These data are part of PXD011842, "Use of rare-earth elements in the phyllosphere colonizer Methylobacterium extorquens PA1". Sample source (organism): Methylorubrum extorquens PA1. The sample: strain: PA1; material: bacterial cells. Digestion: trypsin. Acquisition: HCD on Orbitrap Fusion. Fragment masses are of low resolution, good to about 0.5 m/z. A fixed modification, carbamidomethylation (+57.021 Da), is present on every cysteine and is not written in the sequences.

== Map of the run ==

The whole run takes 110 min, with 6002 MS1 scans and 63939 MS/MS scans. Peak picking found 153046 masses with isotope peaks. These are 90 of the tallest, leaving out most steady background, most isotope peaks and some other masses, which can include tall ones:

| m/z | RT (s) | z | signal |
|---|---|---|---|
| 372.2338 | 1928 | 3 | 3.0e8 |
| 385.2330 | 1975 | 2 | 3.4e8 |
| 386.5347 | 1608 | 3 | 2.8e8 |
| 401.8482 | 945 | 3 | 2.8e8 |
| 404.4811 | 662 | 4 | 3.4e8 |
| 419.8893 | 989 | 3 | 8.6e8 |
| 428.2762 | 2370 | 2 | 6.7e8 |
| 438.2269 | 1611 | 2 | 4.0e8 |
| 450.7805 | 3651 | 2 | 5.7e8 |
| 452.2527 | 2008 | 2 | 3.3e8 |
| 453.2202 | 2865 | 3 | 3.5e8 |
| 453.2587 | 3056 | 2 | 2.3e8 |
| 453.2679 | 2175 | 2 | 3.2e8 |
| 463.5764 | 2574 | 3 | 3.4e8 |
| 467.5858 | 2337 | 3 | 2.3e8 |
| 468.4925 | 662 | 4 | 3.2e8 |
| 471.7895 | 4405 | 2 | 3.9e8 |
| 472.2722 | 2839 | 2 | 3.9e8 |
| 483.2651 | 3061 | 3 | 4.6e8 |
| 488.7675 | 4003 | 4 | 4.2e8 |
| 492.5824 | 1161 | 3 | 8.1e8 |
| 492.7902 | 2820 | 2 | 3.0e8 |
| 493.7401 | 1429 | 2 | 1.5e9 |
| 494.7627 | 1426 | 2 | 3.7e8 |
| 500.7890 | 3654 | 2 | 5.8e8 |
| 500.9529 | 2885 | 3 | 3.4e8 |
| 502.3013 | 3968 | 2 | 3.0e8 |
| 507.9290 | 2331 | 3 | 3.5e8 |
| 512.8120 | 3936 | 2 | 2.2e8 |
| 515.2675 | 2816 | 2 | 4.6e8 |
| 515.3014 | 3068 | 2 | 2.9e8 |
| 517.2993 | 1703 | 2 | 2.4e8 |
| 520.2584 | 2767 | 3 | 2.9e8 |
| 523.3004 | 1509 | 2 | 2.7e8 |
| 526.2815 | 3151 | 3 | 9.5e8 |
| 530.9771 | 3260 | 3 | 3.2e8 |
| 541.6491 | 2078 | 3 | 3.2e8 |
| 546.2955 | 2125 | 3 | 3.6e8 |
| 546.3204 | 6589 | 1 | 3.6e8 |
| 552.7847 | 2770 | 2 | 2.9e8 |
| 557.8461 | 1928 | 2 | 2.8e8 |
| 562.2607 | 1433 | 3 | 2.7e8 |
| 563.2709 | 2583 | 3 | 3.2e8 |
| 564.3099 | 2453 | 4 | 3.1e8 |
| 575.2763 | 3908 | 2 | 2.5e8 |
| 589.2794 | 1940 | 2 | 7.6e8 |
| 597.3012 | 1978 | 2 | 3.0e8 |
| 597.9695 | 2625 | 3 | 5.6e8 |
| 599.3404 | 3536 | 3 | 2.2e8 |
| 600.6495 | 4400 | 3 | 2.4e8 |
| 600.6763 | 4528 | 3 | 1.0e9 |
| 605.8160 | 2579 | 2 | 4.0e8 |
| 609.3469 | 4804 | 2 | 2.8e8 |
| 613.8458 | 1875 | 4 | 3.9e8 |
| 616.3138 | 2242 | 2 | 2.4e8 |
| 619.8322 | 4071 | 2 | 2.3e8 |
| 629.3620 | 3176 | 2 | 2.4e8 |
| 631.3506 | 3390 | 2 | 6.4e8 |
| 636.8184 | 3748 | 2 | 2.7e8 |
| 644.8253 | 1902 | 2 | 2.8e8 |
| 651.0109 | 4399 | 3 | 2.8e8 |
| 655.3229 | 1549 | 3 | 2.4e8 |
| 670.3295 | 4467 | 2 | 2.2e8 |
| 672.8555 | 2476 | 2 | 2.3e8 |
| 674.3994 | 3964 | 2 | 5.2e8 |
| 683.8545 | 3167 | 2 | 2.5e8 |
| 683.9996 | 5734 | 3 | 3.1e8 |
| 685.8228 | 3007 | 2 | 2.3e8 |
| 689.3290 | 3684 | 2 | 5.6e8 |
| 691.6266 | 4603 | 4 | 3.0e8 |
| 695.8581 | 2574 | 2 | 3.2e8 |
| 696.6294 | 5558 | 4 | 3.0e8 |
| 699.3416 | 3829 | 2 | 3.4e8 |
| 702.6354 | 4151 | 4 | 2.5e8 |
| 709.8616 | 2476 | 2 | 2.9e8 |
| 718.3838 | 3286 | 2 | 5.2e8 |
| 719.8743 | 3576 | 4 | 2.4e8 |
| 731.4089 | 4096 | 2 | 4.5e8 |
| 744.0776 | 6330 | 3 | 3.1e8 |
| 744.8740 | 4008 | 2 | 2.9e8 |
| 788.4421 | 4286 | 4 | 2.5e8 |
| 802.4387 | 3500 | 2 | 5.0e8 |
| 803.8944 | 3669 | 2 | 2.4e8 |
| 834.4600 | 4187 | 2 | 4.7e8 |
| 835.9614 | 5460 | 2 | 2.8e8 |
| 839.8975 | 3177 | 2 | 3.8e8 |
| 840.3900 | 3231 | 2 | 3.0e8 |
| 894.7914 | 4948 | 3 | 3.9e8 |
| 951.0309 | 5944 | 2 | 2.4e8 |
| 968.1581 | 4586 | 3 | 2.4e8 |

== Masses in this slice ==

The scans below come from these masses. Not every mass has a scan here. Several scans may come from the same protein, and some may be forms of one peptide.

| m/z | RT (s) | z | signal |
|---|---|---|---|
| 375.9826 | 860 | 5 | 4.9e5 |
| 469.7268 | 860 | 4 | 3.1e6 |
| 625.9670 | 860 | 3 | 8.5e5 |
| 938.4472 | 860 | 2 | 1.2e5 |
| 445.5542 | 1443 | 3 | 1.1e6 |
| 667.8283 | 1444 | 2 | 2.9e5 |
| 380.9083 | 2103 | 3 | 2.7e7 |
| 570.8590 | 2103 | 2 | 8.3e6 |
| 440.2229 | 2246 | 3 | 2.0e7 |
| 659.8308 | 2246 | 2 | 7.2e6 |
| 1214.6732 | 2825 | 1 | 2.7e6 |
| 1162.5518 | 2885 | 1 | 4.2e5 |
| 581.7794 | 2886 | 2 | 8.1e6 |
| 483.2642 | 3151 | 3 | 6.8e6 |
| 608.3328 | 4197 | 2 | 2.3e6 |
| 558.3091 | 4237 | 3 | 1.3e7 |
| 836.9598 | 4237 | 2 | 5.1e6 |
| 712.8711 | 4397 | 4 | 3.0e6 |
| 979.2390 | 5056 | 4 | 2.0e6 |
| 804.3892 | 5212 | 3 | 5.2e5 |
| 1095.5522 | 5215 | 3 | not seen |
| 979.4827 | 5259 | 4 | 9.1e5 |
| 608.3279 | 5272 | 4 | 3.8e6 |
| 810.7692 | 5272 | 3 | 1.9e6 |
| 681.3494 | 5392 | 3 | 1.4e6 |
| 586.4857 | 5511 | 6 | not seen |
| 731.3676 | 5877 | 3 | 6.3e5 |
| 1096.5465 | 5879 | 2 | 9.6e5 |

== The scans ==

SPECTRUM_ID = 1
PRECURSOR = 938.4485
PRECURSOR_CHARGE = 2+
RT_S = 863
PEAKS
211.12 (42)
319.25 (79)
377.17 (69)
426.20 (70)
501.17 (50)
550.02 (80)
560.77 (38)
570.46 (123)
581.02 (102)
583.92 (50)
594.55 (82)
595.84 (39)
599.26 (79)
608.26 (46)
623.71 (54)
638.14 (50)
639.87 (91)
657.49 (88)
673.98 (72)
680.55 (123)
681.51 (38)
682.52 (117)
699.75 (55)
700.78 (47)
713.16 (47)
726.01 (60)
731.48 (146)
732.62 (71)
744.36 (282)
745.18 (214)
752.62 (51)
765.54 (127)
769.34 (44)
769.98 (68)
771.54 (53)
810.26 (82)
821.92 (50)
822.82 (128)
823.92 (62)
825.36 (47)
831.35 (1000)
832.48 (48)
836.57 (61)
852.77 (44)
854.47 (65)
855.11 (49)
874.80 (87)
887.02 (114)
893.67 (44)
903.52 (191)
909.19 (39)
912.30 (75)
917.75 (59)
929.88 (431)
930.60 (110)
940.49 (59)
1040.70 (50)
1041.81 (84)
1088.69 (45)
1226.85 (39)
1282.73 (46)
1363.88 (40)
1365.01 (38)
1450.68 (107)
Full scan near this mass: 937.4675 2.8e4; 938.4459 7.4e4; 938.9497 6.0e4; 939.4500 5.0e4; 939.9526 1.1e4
Fragment assignments: 319.25 y3 +GSR | 594.55 y5 +QF | 731.48 y6 +H | 903.52 y8 +TA | 1040.70 y9 +H | 682.52 y12^2 +HDA | 1450.68 y13 +S | 726.01 y13^2 | 831.35 y15^2 +PL | 426.20 b4 | 765.54 b7 +SHD | 836.57 b8 +A | 1282.73 b12 | 929.88 prec-18^2 | 732.62 y6 iso1
Proposed sequence: SQPLSHDAHTAHQFGSR
Reliability: 99%

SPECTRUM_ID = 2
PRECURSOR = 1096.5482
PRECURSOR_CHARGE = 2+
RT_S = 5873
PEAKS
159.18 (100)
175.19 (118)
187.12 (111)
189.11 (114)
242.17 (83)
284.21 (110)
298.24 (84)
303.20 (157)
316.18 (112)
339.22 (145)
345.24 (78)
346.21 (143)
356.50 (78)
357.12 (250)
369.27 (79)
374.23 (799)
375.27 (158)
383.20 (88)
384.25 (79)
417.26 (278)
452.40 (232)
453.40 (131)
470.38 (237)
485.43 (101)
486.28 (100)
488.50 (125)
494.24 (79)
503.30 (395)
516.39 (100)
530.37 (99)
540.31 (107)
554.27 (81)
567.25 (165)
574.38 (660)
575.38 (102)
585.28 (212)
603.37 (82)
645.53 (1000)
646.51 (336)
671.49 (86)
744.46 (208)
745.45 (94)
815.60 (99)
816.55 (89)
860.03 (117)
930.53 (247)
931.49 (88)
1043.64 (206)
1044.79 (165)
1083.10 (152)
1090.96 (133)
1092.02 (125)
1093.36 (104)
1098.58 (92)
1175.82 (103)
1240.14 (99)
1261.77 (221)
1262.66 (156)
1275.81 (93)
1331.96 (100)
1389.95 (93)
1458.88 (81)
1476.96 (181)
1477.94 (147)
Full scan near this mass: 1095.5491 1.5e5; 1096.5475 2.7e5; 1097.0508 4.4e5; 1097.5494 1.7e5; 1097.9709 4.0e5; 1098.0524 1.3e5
Fragment assignments: 175.19 y1 +R | 303.20 y2 +Q | 374.23 y3 +A | 503.30 y4 +E | 574.38 y5 +A | 645.53 y6 +A | 744.46 y7 +V | 815.60 y8 +A | 930.53 y9 +D | 1043.64 y10 +L | 187.12 b2 +SV | 159.18 a2 | 375.27 y3 iso1 | 575.38 y5 iso1 | 646.51 y6 iso1 | 745.45 y7 iso1 | 931.49 y9 iso1 | 1044.79 y10 iso1
Proposed sequence: SVTALDLSQSM(+15.99)LDAVAAEAQR
Reliability: 98%

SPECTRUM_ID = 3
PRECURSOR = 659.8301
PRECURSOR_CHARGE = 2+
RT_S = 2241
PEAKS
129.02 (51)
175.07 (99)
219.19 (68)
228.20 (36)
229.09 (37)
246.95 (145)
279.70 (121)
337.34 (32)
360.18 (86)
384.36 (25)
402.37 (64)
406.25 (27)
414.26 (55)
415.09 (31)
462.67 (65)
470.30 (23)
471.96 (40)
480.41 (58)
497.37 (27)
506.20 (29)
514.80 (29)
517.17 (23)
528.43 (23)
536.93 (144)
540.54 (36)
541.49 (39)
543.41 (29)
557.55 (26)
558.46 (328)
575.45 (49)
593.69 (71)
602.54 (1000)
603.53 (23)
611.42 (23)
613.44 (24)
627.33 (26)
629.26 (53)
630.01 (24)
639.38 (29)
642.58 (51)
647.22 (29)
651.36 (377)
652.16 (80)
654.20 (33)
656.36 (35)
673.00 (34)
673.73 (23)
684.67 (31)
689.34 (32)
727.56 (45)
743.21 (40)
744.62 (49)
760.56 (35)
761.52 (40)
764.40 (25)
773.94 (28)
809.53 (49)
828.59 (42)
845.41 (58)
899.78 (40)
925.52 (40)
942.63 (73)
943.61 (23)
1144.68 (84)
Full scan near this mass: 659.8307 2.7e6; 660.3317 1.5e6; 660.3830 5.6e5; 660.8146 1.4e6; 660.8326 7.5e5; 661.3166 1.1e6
Fragment assignments: 175.07 y1 +R | 558.46 y4 +NIR | 845.41 y7 +TAD | 536.93 y9^2 +LN | 602.54 y10^2 +M | 246.95 b2 +DM | 360.18 b3 +L | 575.45 b5 +NT | 761.52 b7 +AD | 1144.68 b10 +NIR | 656.36 y5-17 | 942.63 y8-17 | 229.09 b2-18 | 629.26 b6-17 | 219.19 a2 | 943.61 y8-17 iso1
Proposed sequence: DMLNTADNIRR
Reliability: 99%

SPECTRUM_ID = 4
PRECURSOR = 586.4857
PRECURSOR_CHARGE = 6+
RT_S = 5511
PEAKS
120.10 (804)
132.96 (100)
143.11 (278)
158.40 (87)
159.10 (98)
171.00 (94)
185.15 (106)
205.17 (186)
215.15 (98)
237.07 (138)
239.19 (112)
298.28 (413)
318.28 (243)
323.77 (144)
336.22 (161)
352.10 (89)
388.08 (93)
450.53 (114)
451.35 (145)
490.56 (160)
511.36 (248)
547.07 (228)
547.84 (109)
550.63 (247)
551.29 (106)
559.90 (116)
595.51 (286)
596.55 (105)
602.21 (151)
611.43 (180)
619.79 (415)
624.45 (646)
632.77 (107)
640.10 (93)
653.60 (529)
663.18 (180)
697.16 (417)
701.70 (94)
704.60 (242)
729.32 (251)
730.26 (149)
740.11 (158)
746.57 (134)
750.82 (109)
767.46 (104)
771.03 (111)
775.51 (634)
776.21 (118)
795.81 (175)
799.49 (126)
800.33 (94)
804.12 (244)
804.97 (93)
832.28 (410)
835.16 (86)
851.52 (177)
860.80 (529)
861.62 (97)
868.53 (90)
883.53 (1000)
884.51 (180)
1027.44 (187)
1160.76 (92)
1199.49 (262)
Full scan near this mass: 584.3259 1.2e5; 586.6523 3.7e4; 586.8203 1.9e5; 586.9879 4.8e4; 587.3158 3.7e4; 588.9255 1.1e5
Fragment assignments: 595.51 y5 | 298.28 y5^2 | 490.56 y8^2 +LRD | 547.07 y9^2 +L | 611.43 y10^2 +E | 704.60 y11^2 +W | 740.11 y12^2 +A | 804.12 y13^2 +Q | 860.80 y14^2 +L | 619.79 y15^3 +H | 653.60 y16^3 +T | 767.46 y19^3 +LLD | 832.28 y21^3 +PP | 205.17 b2 +FG | 318.28 b3 +L | 511.36 b10^2 | 559.90 b11^2 +P | 883.53 y23^3 or b24^3 | 120.10 imm(F) | 159.10 imm(W) | 596.55 y5 iso1
Proposed sequence: FGLVDVVHPGPPLLDTHLQAWELLRDPSHVR
Reliability: 99%

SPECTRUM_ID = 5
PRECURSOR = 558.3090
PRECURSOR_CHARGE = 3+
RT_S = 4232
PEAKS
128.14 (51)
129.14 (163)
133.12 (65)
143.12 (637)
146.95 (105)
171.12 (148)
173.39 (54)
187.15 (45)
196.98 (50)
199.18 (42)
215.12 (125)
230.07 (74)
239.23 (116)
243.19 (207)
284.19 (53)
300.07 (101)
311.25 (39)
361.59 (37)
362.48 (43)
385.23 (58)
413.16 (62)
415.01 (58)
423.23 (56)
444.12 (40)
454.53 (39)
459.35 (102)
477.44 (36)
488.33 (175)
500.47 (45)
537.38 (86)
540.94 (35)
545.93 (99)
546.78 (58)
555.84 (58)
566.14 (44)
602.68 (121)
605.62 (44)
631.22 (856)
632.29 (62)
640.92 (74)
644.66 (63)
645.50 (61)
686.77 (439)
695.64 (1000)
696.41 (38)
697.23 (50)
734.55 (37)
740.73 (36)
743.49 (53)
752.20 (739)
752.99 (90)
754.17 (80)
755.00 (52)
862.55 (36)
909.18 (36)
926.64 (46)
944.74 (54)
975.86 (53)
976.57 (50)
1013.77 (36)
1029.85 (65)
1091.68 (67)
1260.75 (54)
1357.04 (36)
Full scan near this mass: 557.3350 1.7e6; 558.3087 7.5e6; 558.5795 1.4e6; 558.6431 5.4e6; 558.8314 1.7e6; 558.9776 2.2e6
Fragment assignments: 146.95 y1 +K | 862.55 y7 | 488.33 y8^2 +L | 545.93 y9^2 +D | 602.68 y10^2 +I | 1260.75 y11 +G | 631.22 y11^2 | 695.64 y12^2 +E | 752.20 y13^2 +I | 171.12 b2 +GL | 284.19 b3 +I | 413.16 b4 +E | 129.14 y1-18 | 459.35 y4-17 | 143.12 a2 | 686.77 y12-18^2 or y12-17^2
Proposed sequence: GLIEGIDLTERDLTK
Reliability: 99%

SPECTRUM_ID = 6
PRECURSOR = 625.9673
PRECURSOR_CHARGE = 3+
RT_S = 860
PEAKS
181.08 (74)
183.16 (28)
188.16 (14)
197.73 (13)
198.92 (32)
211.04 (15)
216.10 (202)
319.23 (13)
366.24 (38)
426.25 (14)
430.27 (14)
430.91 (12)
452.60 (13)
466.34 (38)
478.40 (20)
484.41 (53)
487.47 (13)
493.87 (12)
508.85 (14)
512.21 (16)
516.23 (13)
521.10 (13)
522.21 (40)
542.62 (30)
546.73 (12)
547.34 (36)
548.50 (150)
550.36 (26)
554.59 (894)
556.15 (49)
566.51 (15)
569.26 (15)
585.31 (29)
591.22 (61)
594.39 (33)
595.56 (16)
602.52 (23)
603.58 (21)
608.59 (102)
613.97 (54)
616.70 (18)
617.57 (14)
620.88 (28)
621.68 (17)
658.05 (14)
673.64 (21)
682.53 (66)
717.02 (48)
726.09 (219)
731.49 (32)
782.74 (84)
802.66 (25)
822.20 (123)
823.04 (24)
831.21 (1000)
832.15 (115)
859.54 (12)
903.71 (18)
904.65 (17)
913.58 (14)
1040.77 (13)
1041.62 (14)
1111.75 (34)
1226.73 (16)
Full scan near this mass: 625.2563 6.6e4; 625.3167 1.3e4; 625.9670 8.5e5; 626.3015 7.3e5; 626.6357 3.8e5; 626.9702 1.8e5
Same neutral mass as scan 1, in a different charge state and at about the same time. Recurring here: scan 1's y5, y6, y12^2, y13^2 and y15^2.
Fragment assignments: 466.34 y4 | 594.39 y5 +Q | 731.49 y6 +H | 366.24 y6^2 | 1111.75 y10 | 613.97 y11^2 +D | 682.53 y12^2 +H | 726.09 y13^2 +S | 484.41 y13^3 | 782.74 y14^2 +L | 831.21 y15^2 +P | 554.59 y15^3 | 216.10 b2 +SQ | 547.34 y10-18^2 | 717.02 y13-18^2 | 822.20 y15-18^2 | 595.56 y5 iso1
Proposed sequence: SQPLSHDAHTAHQFGSR
Reliability: 99%

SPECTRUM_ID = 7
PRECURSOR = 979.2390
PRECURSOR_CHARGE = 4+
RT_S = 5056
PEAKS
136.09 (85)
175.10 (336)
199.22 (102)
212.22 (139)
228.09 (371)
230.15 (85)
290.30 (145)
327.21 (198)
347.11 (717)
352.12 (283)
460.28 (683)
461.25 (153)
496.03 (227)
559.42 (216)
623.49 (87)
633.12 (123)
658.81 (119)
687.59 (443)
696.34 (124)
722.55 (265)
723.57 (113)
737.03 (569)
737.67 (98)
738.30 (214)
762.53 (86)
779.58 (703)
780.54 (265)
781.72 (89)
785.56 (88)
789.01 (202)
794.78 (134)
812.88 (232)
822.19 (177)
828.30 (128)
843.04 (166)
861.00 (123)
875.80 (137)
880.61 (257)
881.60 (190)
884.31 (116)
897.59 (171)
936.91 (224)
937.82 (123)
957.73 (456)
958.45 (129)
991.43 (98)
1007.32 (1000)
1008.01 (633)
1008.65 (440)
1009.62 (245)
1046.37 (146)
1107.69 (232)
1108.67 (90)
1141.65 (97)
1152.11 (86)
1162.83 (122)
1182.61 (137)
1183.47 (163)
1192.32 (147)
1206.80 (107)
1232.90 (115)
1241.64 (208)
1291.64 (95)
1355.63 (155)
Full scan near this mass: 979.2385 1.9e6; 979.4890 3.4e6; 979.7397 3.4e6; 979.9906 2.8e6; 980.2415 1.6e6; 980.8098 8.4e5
Fragment assignments: 175.10 y1 +R | 290.30 y2 +D | 347.11 y3 +G | 460.28 y4 +I | 559.42 y5 +V | 722.55 y6 +Y | 779.58 y7 +G | 880.61 y8 +T | 1008.65 y9 +Q | 1107.69 y10 +V | 1206.80 y11 +V | 687.59 b11^2 | 737.03 b12^2 +V | 785.56 b13^2 +P | 957.73 b16^2 +NTE | 1007.32 b17^2 +V | 861.00 b23^3 | 762.53 y7-17 | 1355.63 b11-18 | 1182.61 b21-18^2 | 136.09 imm(Y) | 461.25 y4 iso1 | 723.57 y6 iso1 | 780.54 y7 iso1 | 1009.62 y9 iso1 | 1108.67 y10 iso1
Proposed sequence: FDPNRHQAMFEVPNTEVPNGTVVQVVQTGYVIGDR
Reliability: 99%

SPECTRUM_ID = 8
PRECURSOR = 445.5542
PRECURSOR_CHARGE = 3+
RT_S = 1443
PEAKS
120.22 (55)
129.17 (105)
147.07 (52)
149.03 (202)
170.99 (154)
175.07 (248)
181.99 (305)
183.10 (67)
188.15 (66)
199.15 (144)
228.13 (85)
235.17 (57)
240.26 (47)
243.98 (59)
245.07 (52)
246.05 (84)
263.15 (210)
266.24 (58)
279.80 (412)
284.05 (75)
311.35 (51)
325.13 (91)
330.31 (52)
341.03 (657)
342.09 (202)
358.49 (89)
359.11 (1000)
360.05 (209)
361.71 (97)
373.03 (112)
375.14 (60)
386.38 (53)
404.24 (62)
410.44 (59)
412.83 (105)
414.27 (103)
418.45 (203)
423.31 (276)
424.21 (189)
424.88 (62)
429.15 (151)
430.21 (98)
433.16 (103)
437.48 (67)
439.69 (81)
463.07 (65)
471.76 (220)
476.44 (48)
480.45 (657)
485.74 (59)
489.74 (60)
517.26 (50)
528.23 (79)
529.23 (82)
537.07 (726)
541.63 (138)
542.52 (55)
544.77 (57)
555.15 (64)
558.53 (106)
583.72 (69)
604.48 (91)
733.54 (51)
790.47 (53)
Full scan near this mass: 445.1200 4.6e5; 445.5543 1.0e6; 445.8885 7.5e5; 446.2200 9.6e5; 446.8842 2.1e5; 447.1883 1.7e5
Against scan 3, the neutral mass is about 16.00 Da heavier. The peaks in common include that scan's y1, y4 and y9^2. Moved by the same mass: scan 3's b2 to 263.15.
Fragment assignments: 175.07 y1 +R | 558.53 y4 +NIR | 279.80 y4^2 | 373.03 y6^2 +AD | 423.31 y7^2 +T | 480.45 y8^2 +N | 537.07 y9^2 +L | 358.49 y9^3 | 263.15 b2 +DM(+15.99) | 235.17 a2 | 439.69 prec-18^3
Proposed sequence: DM(+15.99)LNTADNIRR
Reliability: 99%

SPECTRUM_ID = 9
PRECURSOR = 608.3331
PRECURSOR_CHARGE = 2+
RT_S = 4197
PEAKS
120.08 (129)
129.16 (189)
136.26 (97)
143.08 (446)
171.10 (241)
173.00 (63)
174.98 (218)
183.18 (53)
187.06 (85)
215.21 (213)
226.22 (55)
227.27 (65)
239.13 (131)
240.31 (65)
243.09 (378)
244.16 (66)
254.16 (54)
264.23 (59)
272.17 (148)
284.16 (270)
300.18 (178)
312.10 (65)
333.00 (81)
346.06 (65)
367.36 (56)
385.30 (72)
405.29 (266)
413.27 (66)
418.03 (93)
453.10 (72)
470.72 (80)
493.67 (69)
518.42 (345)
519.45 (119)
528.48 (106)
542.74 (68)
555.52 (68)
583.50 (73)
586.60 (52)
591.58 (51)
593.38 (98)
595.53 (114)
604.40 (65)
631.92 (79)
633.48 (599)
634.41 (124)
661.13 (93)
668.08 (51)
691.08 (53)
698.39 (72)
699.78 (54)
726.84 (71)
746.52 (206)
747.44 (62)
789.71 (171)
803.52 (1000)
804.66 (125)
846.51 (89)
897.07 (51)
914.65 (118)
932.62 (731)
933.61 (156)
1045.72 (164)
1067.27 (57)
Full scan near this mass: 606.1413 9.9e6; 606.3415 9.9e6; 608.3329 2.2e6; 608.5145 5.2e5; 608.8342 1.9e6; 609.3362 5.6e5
Compared with scan 5, this peptide measures about 457.25 Da lighter. The peaks in common include scan 5's b2, b3 and b4. Moved by the same mass: that scan's y7 to 405.29 (y3 here), y11 to 803.52 (y7 here).
Fragment assignments: 174.98 y1 +R | 405.29 y3 +TE | 518.42 y4 +L | 633.48 y5 +D | 746.52 y6 +I | 803.52 y7 +G | 932.62 y8 +E | 1045.72 y9 +I | 171.10 b2 +GL | 284.16 b3 +I | 413.27 b4 +E | 583.50 b6 +GI | 698.39 b7 +D | 914.65 y8-18 | 143.08 a2 | 385.30 a4 | 555.52 a6 | 519.45 y4 iso1 | 634.41 y5 iso1 | 747.44 y6 iso1 | 804.66 y7 iso1 | 933.61 y8 iso1
Proposed sequence: GLIEGIDLTER
Reliability: 99%

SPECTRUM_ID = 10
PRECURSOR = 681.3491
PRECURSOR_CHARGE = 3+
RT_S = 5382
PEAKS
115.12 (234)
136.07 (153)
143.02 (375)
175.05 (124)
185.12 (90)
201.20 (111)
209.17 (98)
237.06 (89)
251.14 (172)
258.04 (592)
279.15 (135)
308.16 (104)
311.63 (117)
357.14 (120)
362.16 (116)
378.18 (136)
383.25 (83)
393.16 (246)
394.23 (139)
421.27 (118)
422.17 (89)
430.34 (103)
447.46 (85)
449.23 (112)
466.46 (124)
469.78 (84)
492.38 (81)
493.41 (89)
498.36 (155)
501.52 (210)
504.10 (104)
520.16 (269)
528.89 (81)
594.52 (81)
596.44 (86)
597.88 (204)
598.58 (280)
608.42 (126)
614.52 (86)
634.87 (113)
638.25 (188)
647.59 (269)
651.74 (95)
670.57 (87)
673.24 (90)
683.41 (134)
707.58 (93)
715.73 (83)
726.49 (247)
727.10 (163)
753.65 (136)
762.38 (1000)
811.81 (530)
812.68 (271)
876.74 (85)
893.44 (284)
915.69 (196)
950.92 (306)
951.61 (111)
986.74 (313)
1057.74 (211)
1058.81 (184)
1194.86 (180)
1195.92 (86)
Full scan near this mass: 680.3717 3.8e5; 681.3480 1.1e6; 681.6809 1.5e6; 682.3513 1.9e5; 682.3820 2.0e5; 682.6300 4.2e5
Fragment assignments: 430.34 y4 | 501.52 y5 +A | 614.52 y6 +L | 308.16 y6^2 | 915.69 y9 +GED | 986.74 y10 +A | 1057.74 y11 +A | 1194.86 y12 +H | 597.88 y12^2 | 647.59 y13^2 +V | 726.49 y15^2 +SA | 762.38 y16^2 +A | 811.81 y17^2 +V | 893.44 y18^2 +Y | 950.92 y19^2 +D | 143.02 b2 +AA | 258.04 b3 +D | 421.27 b4 +Y | 493.41 b10^2 | 528.89 b11^2 +A | 136.07 imm(Y) | 1195.92 y12 iso1
Proposed sequence: AADYVASAVHAAGEDLAALAR
Reliability: 99%

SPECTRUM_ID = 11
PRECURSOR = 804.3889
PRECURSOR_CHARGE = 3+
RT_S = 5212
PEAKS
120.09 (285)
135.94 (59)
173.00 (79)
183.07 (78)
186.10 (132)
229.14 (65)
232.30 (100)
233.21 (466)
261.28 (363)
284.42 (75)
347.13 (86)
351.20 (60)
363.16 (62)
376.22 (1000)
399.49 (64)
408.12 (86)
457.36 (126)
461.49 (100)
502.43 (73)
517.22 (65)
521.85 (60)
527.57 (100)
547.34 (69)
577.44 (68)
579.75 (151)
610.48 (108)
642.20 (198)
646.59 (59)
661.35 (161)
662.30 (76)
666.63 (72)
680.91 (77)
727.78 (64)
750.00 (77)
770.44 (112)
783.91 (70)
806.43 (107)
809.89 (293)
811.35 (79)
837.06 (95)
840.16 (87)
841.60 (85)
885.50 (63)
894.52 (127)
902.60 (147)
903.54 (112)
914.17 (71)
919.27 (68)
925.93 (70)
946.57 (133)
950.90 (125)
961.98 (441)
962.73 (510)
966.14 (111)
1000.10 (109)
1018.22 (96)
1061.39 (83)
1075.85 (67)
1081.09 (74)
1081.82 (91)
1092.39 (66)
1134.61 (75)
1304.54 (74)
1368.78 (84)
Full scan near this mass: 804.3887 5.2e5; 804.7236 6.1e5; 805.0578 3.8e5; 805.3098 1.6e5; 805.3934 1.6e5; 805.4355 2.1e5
Fragment assignments: 232.30 y2 +GR | 347.13 y3 +N(+0.98) | 547.34 y5 +LS | 646.59 y6 +V | 1061.39 y9 +HDY | 1368.78 y12 +YSG | 457.36 y12^3 | 961.98 y18^2 | 261.28 b2 +FL | 376.22 b3 +D | 1081.82 b20-18^2 | 233.21 a2 | 120.09 imm(F)
Proposed sequence: FLDLPDATAVYSGHDYVLSN(+0.98)GR
Reliability: 85%

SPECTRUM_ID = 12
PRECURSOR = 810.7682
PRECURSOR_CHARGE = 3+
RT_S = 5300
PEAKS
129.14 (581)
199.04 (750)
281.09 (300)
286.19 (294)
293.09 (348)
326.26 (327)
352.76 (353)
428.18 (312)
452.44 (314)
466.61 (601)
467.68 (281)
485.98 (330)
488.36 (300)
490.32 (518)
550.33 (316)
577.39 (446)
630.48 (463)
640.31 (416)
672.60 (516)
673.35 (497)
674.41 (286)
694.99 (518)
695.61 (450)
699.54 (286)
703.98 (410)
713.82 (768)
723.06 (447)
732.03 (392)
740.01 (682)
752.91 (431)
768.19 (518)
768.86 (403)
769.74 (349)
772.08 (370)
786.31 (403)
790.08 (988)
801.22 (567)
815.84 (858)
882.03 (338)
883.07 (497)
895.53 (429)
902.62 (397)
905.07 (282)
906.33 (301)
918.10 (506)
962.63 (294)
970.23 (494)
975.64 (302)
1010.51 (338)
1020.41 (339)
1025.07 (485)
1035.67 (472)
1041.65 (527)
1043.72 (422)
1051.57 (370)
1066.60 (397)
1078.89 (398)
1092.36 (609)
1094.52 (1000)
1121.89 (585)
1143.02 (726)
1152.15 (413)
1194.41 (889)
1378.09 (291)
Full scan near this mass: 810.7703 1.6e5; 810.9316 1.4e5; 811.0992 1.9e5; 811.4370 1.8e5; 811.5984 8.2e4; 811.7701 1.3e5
Against scan 5, this peptide measures about 757.38 Da heavier. The peaks in common include that scan's y8^2 and y12^2. Shifted by that mass: that scan's b3 to 1041.65 (b11 here).
Fragment assignments: 975.64 y8 | 488.36 y8^2 | 695.61 y12^2 | 1051.57 y19^2 | 129.14 b2 +AG | 630.48 b7 | 1041.65 b11 | 1035.67 b20^2 | 1092.36 b21^2 +L | 1143.02 b22^2 +T
Proposed sequence: AGAEGPFKGLIEGIDLTERDLTK
Reliability: 90%

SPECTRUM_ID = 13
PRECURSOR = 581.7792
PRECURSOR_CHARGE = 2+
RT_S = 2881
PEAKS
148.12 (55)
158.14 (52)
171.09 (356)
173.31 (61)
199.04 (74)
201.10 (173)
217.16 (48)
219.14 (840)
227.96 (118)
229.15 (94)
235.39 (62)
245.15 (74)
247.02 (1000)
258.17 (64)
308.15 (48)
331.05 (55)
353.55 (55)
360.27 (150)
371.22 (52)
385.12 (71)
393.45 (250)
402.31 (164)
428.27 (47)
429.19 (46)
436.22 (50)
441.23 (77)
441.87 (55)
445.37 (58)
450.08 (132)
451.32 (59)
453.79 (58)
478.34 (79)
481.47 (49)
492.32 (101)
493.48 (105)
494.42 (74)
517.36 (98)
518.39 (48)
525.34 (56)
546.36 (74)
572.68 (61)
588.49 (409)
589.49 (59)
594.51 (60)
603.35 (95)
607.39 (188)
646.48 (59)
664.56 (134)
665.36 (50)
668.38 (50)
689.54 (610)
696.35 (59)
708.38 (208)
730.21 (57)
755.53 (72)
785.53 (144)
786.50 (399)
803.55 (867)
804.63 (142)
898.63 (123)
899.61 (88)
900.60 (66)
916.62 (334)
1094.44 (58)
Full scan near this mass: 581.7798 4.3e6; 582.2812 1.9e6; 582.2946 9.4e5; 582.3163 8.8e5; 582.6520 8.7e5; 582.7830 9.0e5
Compared with scan 3, this peptide measures about 156.10 Da lighter. The peaks in common include that scan's b2 and b3. Moved by the same mass: that scan's y4 to 402.31 (y3 here), y7 to 689.54 (y6 here).
Fragment assignments: 402.31 y3 +NIR | 517.36 y4 +D | 588.49 y5 +A | 689.54 y6 +T | 803.55 y7 +N | 916.62 y8 +L | 247.02 b2 +DM | 360.27 b3 +L | 646.48 b6 +NTA | 158.14 y1-17 | 785.53 y7-18 | 786.50 y7-17 | 393.45 y7-18^2 | 898.63 y8-18 | 450.08 y8-18^2 | 219.14 a2 | 589.49 y5 iso1 | 804.63 y7 iso1
Proposed sequence: DMLNTADNIR
Reliability: 99%

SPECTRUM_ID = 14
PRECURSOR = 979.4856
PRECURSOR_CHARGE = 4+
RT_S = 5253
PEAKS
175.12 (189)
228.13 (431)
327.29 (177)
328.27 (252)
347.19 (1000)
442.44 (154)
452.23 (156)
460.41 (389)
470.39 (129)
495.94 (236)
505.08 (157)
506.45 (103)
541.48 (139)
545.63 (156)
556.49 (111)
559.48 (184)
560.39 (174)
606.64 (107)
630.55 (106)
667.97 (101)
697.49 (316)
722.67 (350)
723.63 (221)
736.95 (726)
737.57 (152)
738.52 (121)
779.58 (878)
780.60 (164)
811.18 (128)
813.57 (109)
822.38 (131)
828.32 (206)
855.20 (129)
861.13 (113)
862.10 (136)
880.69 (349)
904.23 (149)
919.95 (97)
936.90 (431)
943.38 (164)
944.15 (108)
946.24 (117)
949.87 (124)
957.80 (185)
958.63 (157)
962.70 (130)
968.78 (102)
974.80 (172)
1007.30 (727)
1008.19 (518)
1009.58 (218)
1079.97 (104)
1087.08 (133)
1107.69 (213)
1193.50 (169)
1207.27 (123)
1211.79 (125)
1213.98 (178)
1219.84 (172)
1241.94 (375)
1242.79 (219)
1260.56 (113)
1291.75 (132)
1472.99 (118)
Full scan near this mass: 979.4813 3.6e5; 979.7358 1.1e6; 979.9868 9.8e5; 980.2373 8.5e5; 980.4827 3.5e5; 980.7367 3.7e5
Fragment assignments: 175.12 y1 +R | 347.19 y3 +GD | 460.41 y4 +I | 559.48 y5 +V | 722.67 y6 +Y | 779.58 y7 +G | 880.69 y8 +T | 505.08 y9^2 +Q | 1107.69 y10 +V | 667.97 y12^2 +QV | 630.55 b5 | 1472.99 b12 | 736.95 b12^2 | 957.80 b16^2 | 1007.30 b17^2 +V | 1241.94 b22^2 | 828.32 b22^3 | 936.90 b25^3 +VQV | 442.44 y4-18 | 541.48 y5-18 | 780.60 y7 iso1
Proposed sequence: FDPNRHQAMFEVPNTEVPN(+0.98)GTVVQVVQTGYVIGDR
Reliability: 45%
Other candidates: FDPNRHQAMFEVPN(+0.98)TEVPNGTVVQVVQTGYVIGDR (confidence 35%)
These differ only in where the modification sits.

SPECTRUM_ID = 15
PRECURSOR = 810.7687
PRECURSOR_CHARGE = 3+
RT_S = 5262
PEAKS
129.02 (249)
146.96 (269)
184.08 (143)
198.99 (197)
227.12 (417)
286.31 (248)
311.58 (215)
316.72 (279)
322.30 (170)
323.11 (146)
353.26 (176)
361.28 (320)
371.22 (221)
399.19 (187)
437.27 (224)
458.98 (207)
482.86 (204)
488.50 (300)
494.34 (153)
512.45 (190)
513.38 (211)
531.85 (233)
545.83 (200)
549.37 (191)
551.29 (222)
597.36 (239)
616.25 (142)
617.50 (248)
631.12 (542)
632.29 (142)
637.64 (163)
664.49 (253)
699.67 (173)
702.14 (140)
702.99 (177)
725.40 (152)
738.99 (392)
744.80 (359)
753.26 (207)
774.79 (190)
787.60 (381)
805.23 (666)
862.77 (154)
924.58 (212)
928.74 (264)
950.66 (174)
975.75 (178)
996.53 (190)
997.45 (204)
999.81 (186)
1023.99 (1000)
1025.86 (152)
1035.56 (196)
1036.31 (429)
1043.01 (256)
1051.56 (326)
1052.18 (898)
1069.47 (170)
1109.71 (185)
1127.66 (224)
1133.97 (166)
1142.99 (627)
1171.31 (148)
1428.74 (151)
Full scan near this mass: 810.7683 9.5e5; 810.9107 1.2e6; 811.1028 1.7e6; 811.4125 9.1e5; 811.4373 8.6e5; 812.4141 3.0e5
The same precursor as scan 12. The peaks in common include scan 12's b2, b20^2, b22^2, y8, y8^2 and y19^2.
Fragment assignments: 146.96 y1 +K | 361.28 y3 +LT | 316.72 y5^2 +RD | 975.75 y8 +LTE | 488.50 y8^2 | 545.83 y9^2 +D | 631.12 y11^2 +GI | 1051.56 y19^2 | 744.80 y20^3 +E | 129.02 b2 +AG | 1035.56 b20^2 | 1142.99 b22^2 +LT | 1171.31 y22-18^2 | 512.45 b11-18^2
Proposed sequence: AGAEGPFKGLIEGIDLTERDLTK
Reliability: 99%

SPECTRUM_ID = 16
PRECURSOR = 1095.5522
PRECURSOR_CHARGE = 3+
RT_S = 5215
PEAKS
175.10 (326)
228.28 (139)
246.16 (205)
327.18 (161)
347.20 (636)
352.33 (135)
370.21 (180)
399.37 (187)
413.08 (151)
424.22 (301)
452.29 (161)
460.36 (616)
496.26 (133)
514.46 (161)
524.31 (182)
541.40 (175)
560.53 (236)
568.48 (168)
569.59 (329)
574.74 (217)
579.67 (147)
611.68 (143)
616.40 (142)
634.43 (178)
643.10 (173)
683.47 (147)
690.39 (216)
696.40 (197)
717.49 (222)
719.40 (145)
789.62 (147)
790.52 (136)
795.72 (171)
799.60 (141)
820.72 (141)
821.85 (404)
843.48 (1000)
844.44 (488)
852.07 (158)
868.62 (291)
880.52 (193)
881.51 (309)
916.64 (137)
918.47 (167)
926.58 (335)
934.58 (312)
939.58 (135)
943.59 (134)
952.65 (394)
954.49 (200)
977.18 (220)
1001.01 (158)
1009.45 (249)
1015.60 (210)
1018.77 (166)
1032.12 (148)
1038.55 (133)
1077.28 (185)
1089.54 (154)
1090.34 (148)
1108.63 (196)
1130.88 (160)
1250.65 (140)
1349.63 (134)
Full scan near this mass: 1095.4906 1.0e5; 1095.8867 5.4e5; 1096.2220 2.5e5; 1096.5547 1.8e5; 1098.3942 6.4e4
Against scan 7, the neutral mass is about 629.29 Da lighter. Recurring here: that scan's y1, y3, y4 and y8. Moved by the same mass, divided by the ion's charge: scan 7's b16^2 to 643.10 (b11^2 here).
Fragment assignments: 175.10 y1 +R | 347.20 y3 +GD | 460.36 y4 +I | 880.52 y8 | 717.49 y13^2 | 1001.01 y19^2 | 843.48 b7 | 643.10 b11^2 | 926.58 b17^2 | 541.40 y5-18 | 844.44 b7 iso1
Proposed sequence: HQAMFEVPNTEVPNGTVVQVVQTGYVIGDR
Reliability: 85%

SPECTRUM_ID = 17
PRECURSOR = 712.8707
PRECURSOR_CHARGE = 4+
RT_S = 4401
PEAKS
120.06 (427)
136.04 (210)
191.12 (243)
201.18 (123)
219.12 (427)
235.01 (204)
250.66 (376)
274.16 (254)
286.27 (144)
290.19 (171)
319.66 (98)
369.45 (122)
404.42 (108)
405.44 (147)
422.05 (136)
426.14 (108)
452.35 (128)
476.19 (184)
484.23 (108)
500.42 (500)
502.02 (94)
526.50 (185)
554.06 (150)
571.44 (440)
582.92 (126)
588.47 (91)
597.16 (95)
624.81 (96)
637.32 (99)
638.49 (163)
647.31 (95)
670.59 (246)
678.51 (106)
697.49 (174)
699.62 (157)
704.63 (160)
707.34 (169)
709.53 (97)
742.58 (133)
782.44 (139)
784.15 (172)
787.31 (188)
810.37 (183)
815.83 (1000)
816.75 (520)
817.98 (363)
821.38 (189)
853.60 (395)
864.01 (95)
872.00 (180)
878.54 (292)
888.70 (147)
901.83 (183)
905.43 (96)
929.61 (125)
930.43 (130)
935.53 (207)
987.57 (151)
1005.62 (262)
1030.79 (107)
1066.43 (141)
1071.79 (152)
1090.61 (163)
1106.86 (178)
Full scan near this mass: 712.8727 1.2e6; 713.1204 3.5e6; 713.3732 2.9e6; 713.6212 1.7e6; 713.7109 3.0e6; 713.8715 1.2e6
Fragment assignments: 274.16 y2 +VR | 571.44 y5 +APQ(+0.98) | 670.59 y6 +V | 1005.62 y9 +TYA | 678.51 y13^2 | 707.34 y14^2 +G | 787.31 y15^2 +C | 815.83 y16^2 +G | 929.61 y18^2 +DL | 219.12 b2 +FA | 290.19 b3 +A | 637.32 b6 +LPH | 878.54 b9 +AAV | 554.06 b11^2 +LD | 987.57 y9-18 | 201.18 b2-18 | 250.66 y4^2 or b5^2 | 500.42 y4 or b5 | 784.15 y23^3 or b24^3 | 1106.86 y22^2 or b11 | 120.06 imm(F) | 136.04 imm(Y)
Proposed sequence: FAALPHAAVLDLGCGGGHVTYAVAPQ(+0.98)VR
Reliability: 98%

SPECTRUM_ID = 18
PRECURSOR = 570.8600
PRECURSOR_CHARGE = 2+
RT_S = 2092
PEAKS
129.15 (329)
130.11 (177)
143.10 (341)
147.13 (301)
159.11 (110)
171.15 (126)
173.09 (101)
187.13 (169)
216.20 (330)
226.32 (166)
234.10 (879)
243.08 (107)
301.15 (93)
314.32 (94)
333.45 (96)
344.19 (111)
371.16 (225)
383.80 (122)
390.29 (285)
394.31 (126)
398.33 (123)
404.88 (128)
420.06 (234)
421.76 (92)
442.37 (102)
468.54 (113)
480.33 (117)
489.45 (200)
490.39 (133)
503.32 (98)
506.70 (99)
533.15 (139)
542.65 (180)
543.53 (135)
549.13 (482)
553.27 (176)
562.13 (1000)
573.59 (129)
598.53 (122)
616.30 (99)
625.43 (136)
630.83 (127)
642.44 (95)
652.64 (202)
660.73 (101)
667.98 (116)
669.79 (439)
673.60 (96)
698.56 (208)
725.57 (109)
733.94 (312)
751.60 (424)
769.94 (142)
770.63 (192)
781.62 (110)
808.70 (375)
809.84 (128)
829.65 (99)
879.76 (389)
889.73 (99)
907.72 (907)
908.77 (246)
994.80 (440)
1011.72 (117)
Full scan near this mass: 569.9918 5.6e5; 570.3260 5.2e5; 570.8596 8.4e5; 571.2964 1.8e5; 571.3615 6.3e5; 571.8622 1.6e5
Fragment assignments: 147.13 y1 +K | 234.10 y2 +S | 333.45 y3 +V | 390.29 y4 +G | 489.45 y5 +V | 673.60 y7 +AL | 770.63 y8 +P | 468.54 b4 | 652.64 b6 +AL | 751.60 b7 +V | 808.70 b8 +G | 907.72 b9 +V | 994.80 b10 +S | 129.15 y1-18 | 889.73 b9-18 | 187.13 a2 | 562.13 prec-18^2 | 809.84 b8 iso1 | 908.77 b9 iso1
Proposed sequence: TLRPALVGVSK
Reliability: 99%

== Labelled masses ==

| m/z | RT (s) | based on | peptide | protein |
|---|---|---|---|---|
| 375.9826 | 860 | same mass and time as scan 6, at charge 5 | SQPLSHDAHTAHQFGSR | Methyltransferase type 11 (B7KVP6) |
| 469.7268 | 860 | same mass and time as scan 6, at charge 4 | SQPLSHDAHTAHQFGSR | Methyltransferase type 11 (B7KVP6) |
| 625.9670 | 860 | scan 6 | SQPLSHDAHTAHQFGSR | Methyltransferase type 11 (B7KVP6) |
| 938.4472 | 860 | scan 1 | SQPLSHDAHTAHQFGSR | Methyltransferase type 11 (B7KVP6) |
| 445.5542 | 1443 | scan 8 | DM(+15.99)LNTADNIRR | grpE |
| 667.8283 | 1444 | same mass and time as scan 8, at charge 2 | DM(+15.99)LNTADNIRR | grpE |
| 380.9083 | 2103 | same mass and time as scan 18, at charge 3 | TLRPALVGVSK | grpE |
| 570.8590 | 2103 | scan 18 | TLRPALVGVSK | grpE |
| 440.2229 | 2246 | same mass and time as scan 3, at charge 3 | DMLNTADNIRR | grpE |
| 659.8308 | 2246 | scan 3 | DMLNTADNIRR | grpE |
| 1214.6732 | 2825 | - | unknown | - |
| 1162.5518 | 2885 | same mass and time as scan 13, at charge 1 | DMLNTADNIR | grpE |
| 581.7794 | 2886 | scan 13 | DMLNTADNIR | grpE |
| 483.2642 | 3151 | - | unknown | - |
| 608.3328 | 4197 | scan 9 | GLIEGIDLTER | grpE |
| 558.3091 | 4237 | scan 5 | GLIEGIDLTERDLTK | grpE |
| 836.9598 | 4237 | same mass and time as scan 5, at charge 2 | GLIEGIDLTERDLTK | grpE |
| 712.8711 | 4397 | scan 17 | FAALPHAAVLDLGCGGGHVTYAVAPQ(+0.98)VR | Methyltransferase type 11 (B7KVP6) |
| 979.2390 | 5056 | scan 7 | FDPNRHQAMFEVPNTEVPNGTVVQVVQTGYVIGDR | grpE |
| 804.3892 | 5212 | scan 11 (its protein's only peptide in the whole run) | FLDLPDATAVYSGHDYVLSN(+0.98)GR | gloB (rests on one peptide) |
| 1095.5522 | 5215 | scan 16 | HQAMFEVPNTEVPNGTVVQVVQTGYVIGDR | grpE |
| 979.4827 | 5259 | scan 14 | FDPNRHQAMFEVPNTEVPN(+0.98)GTVVQVVQTGYVIGDR (only a guess) | grpE, if the peptide is right |
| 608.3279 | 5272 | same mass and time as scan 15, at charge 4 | AGAEGPFKGLIEGIDLTERDLTK | grpE |
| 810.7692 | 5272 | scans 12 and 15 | AGAEGPFKGLIEGIDLTERDLTK | grpE |
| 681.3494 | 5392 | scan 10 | AADYVASAVHAAGEDLAALAR | Methyltransferase type 11 (B7KVP6) |
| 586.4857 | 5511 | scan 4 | FGLVDVVHPGPPLLDTHLQAWELLRDPSHVR | Methyltransferase type 11 (B7KVP6) |
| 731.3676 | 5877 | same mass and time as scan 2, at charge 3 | SVTALDLSQSM(+15.99)LDAVAAEAQR | Methyltransferase type 11 (B7KVP6) |
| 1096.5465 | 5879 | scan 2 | SVTALDLSQSM(+15.99)LDAVAAEAQR | Methyltransferase type 11 (B7KVP6) |

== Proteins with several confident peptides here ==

- Scans 1, 2, 4, 6, 10 and 17: 5 peptides of Methyltransferase type 11 (Mchl_5219, B7KVP6, Methylorubrum extorquens). These scans cover residues 2-88 and 143-173 of its 259 residues.
- Scans 3, 5, 7, 8, 9, 12, 13, 15, 16 and 18: 8 peptides of Protein GrpE (grpE, B7L041, Methylorubrum extorquens). These scans cover residues 81-91, 102-124 and 141-186 of its 202 residues. Scan 14 may belong here too.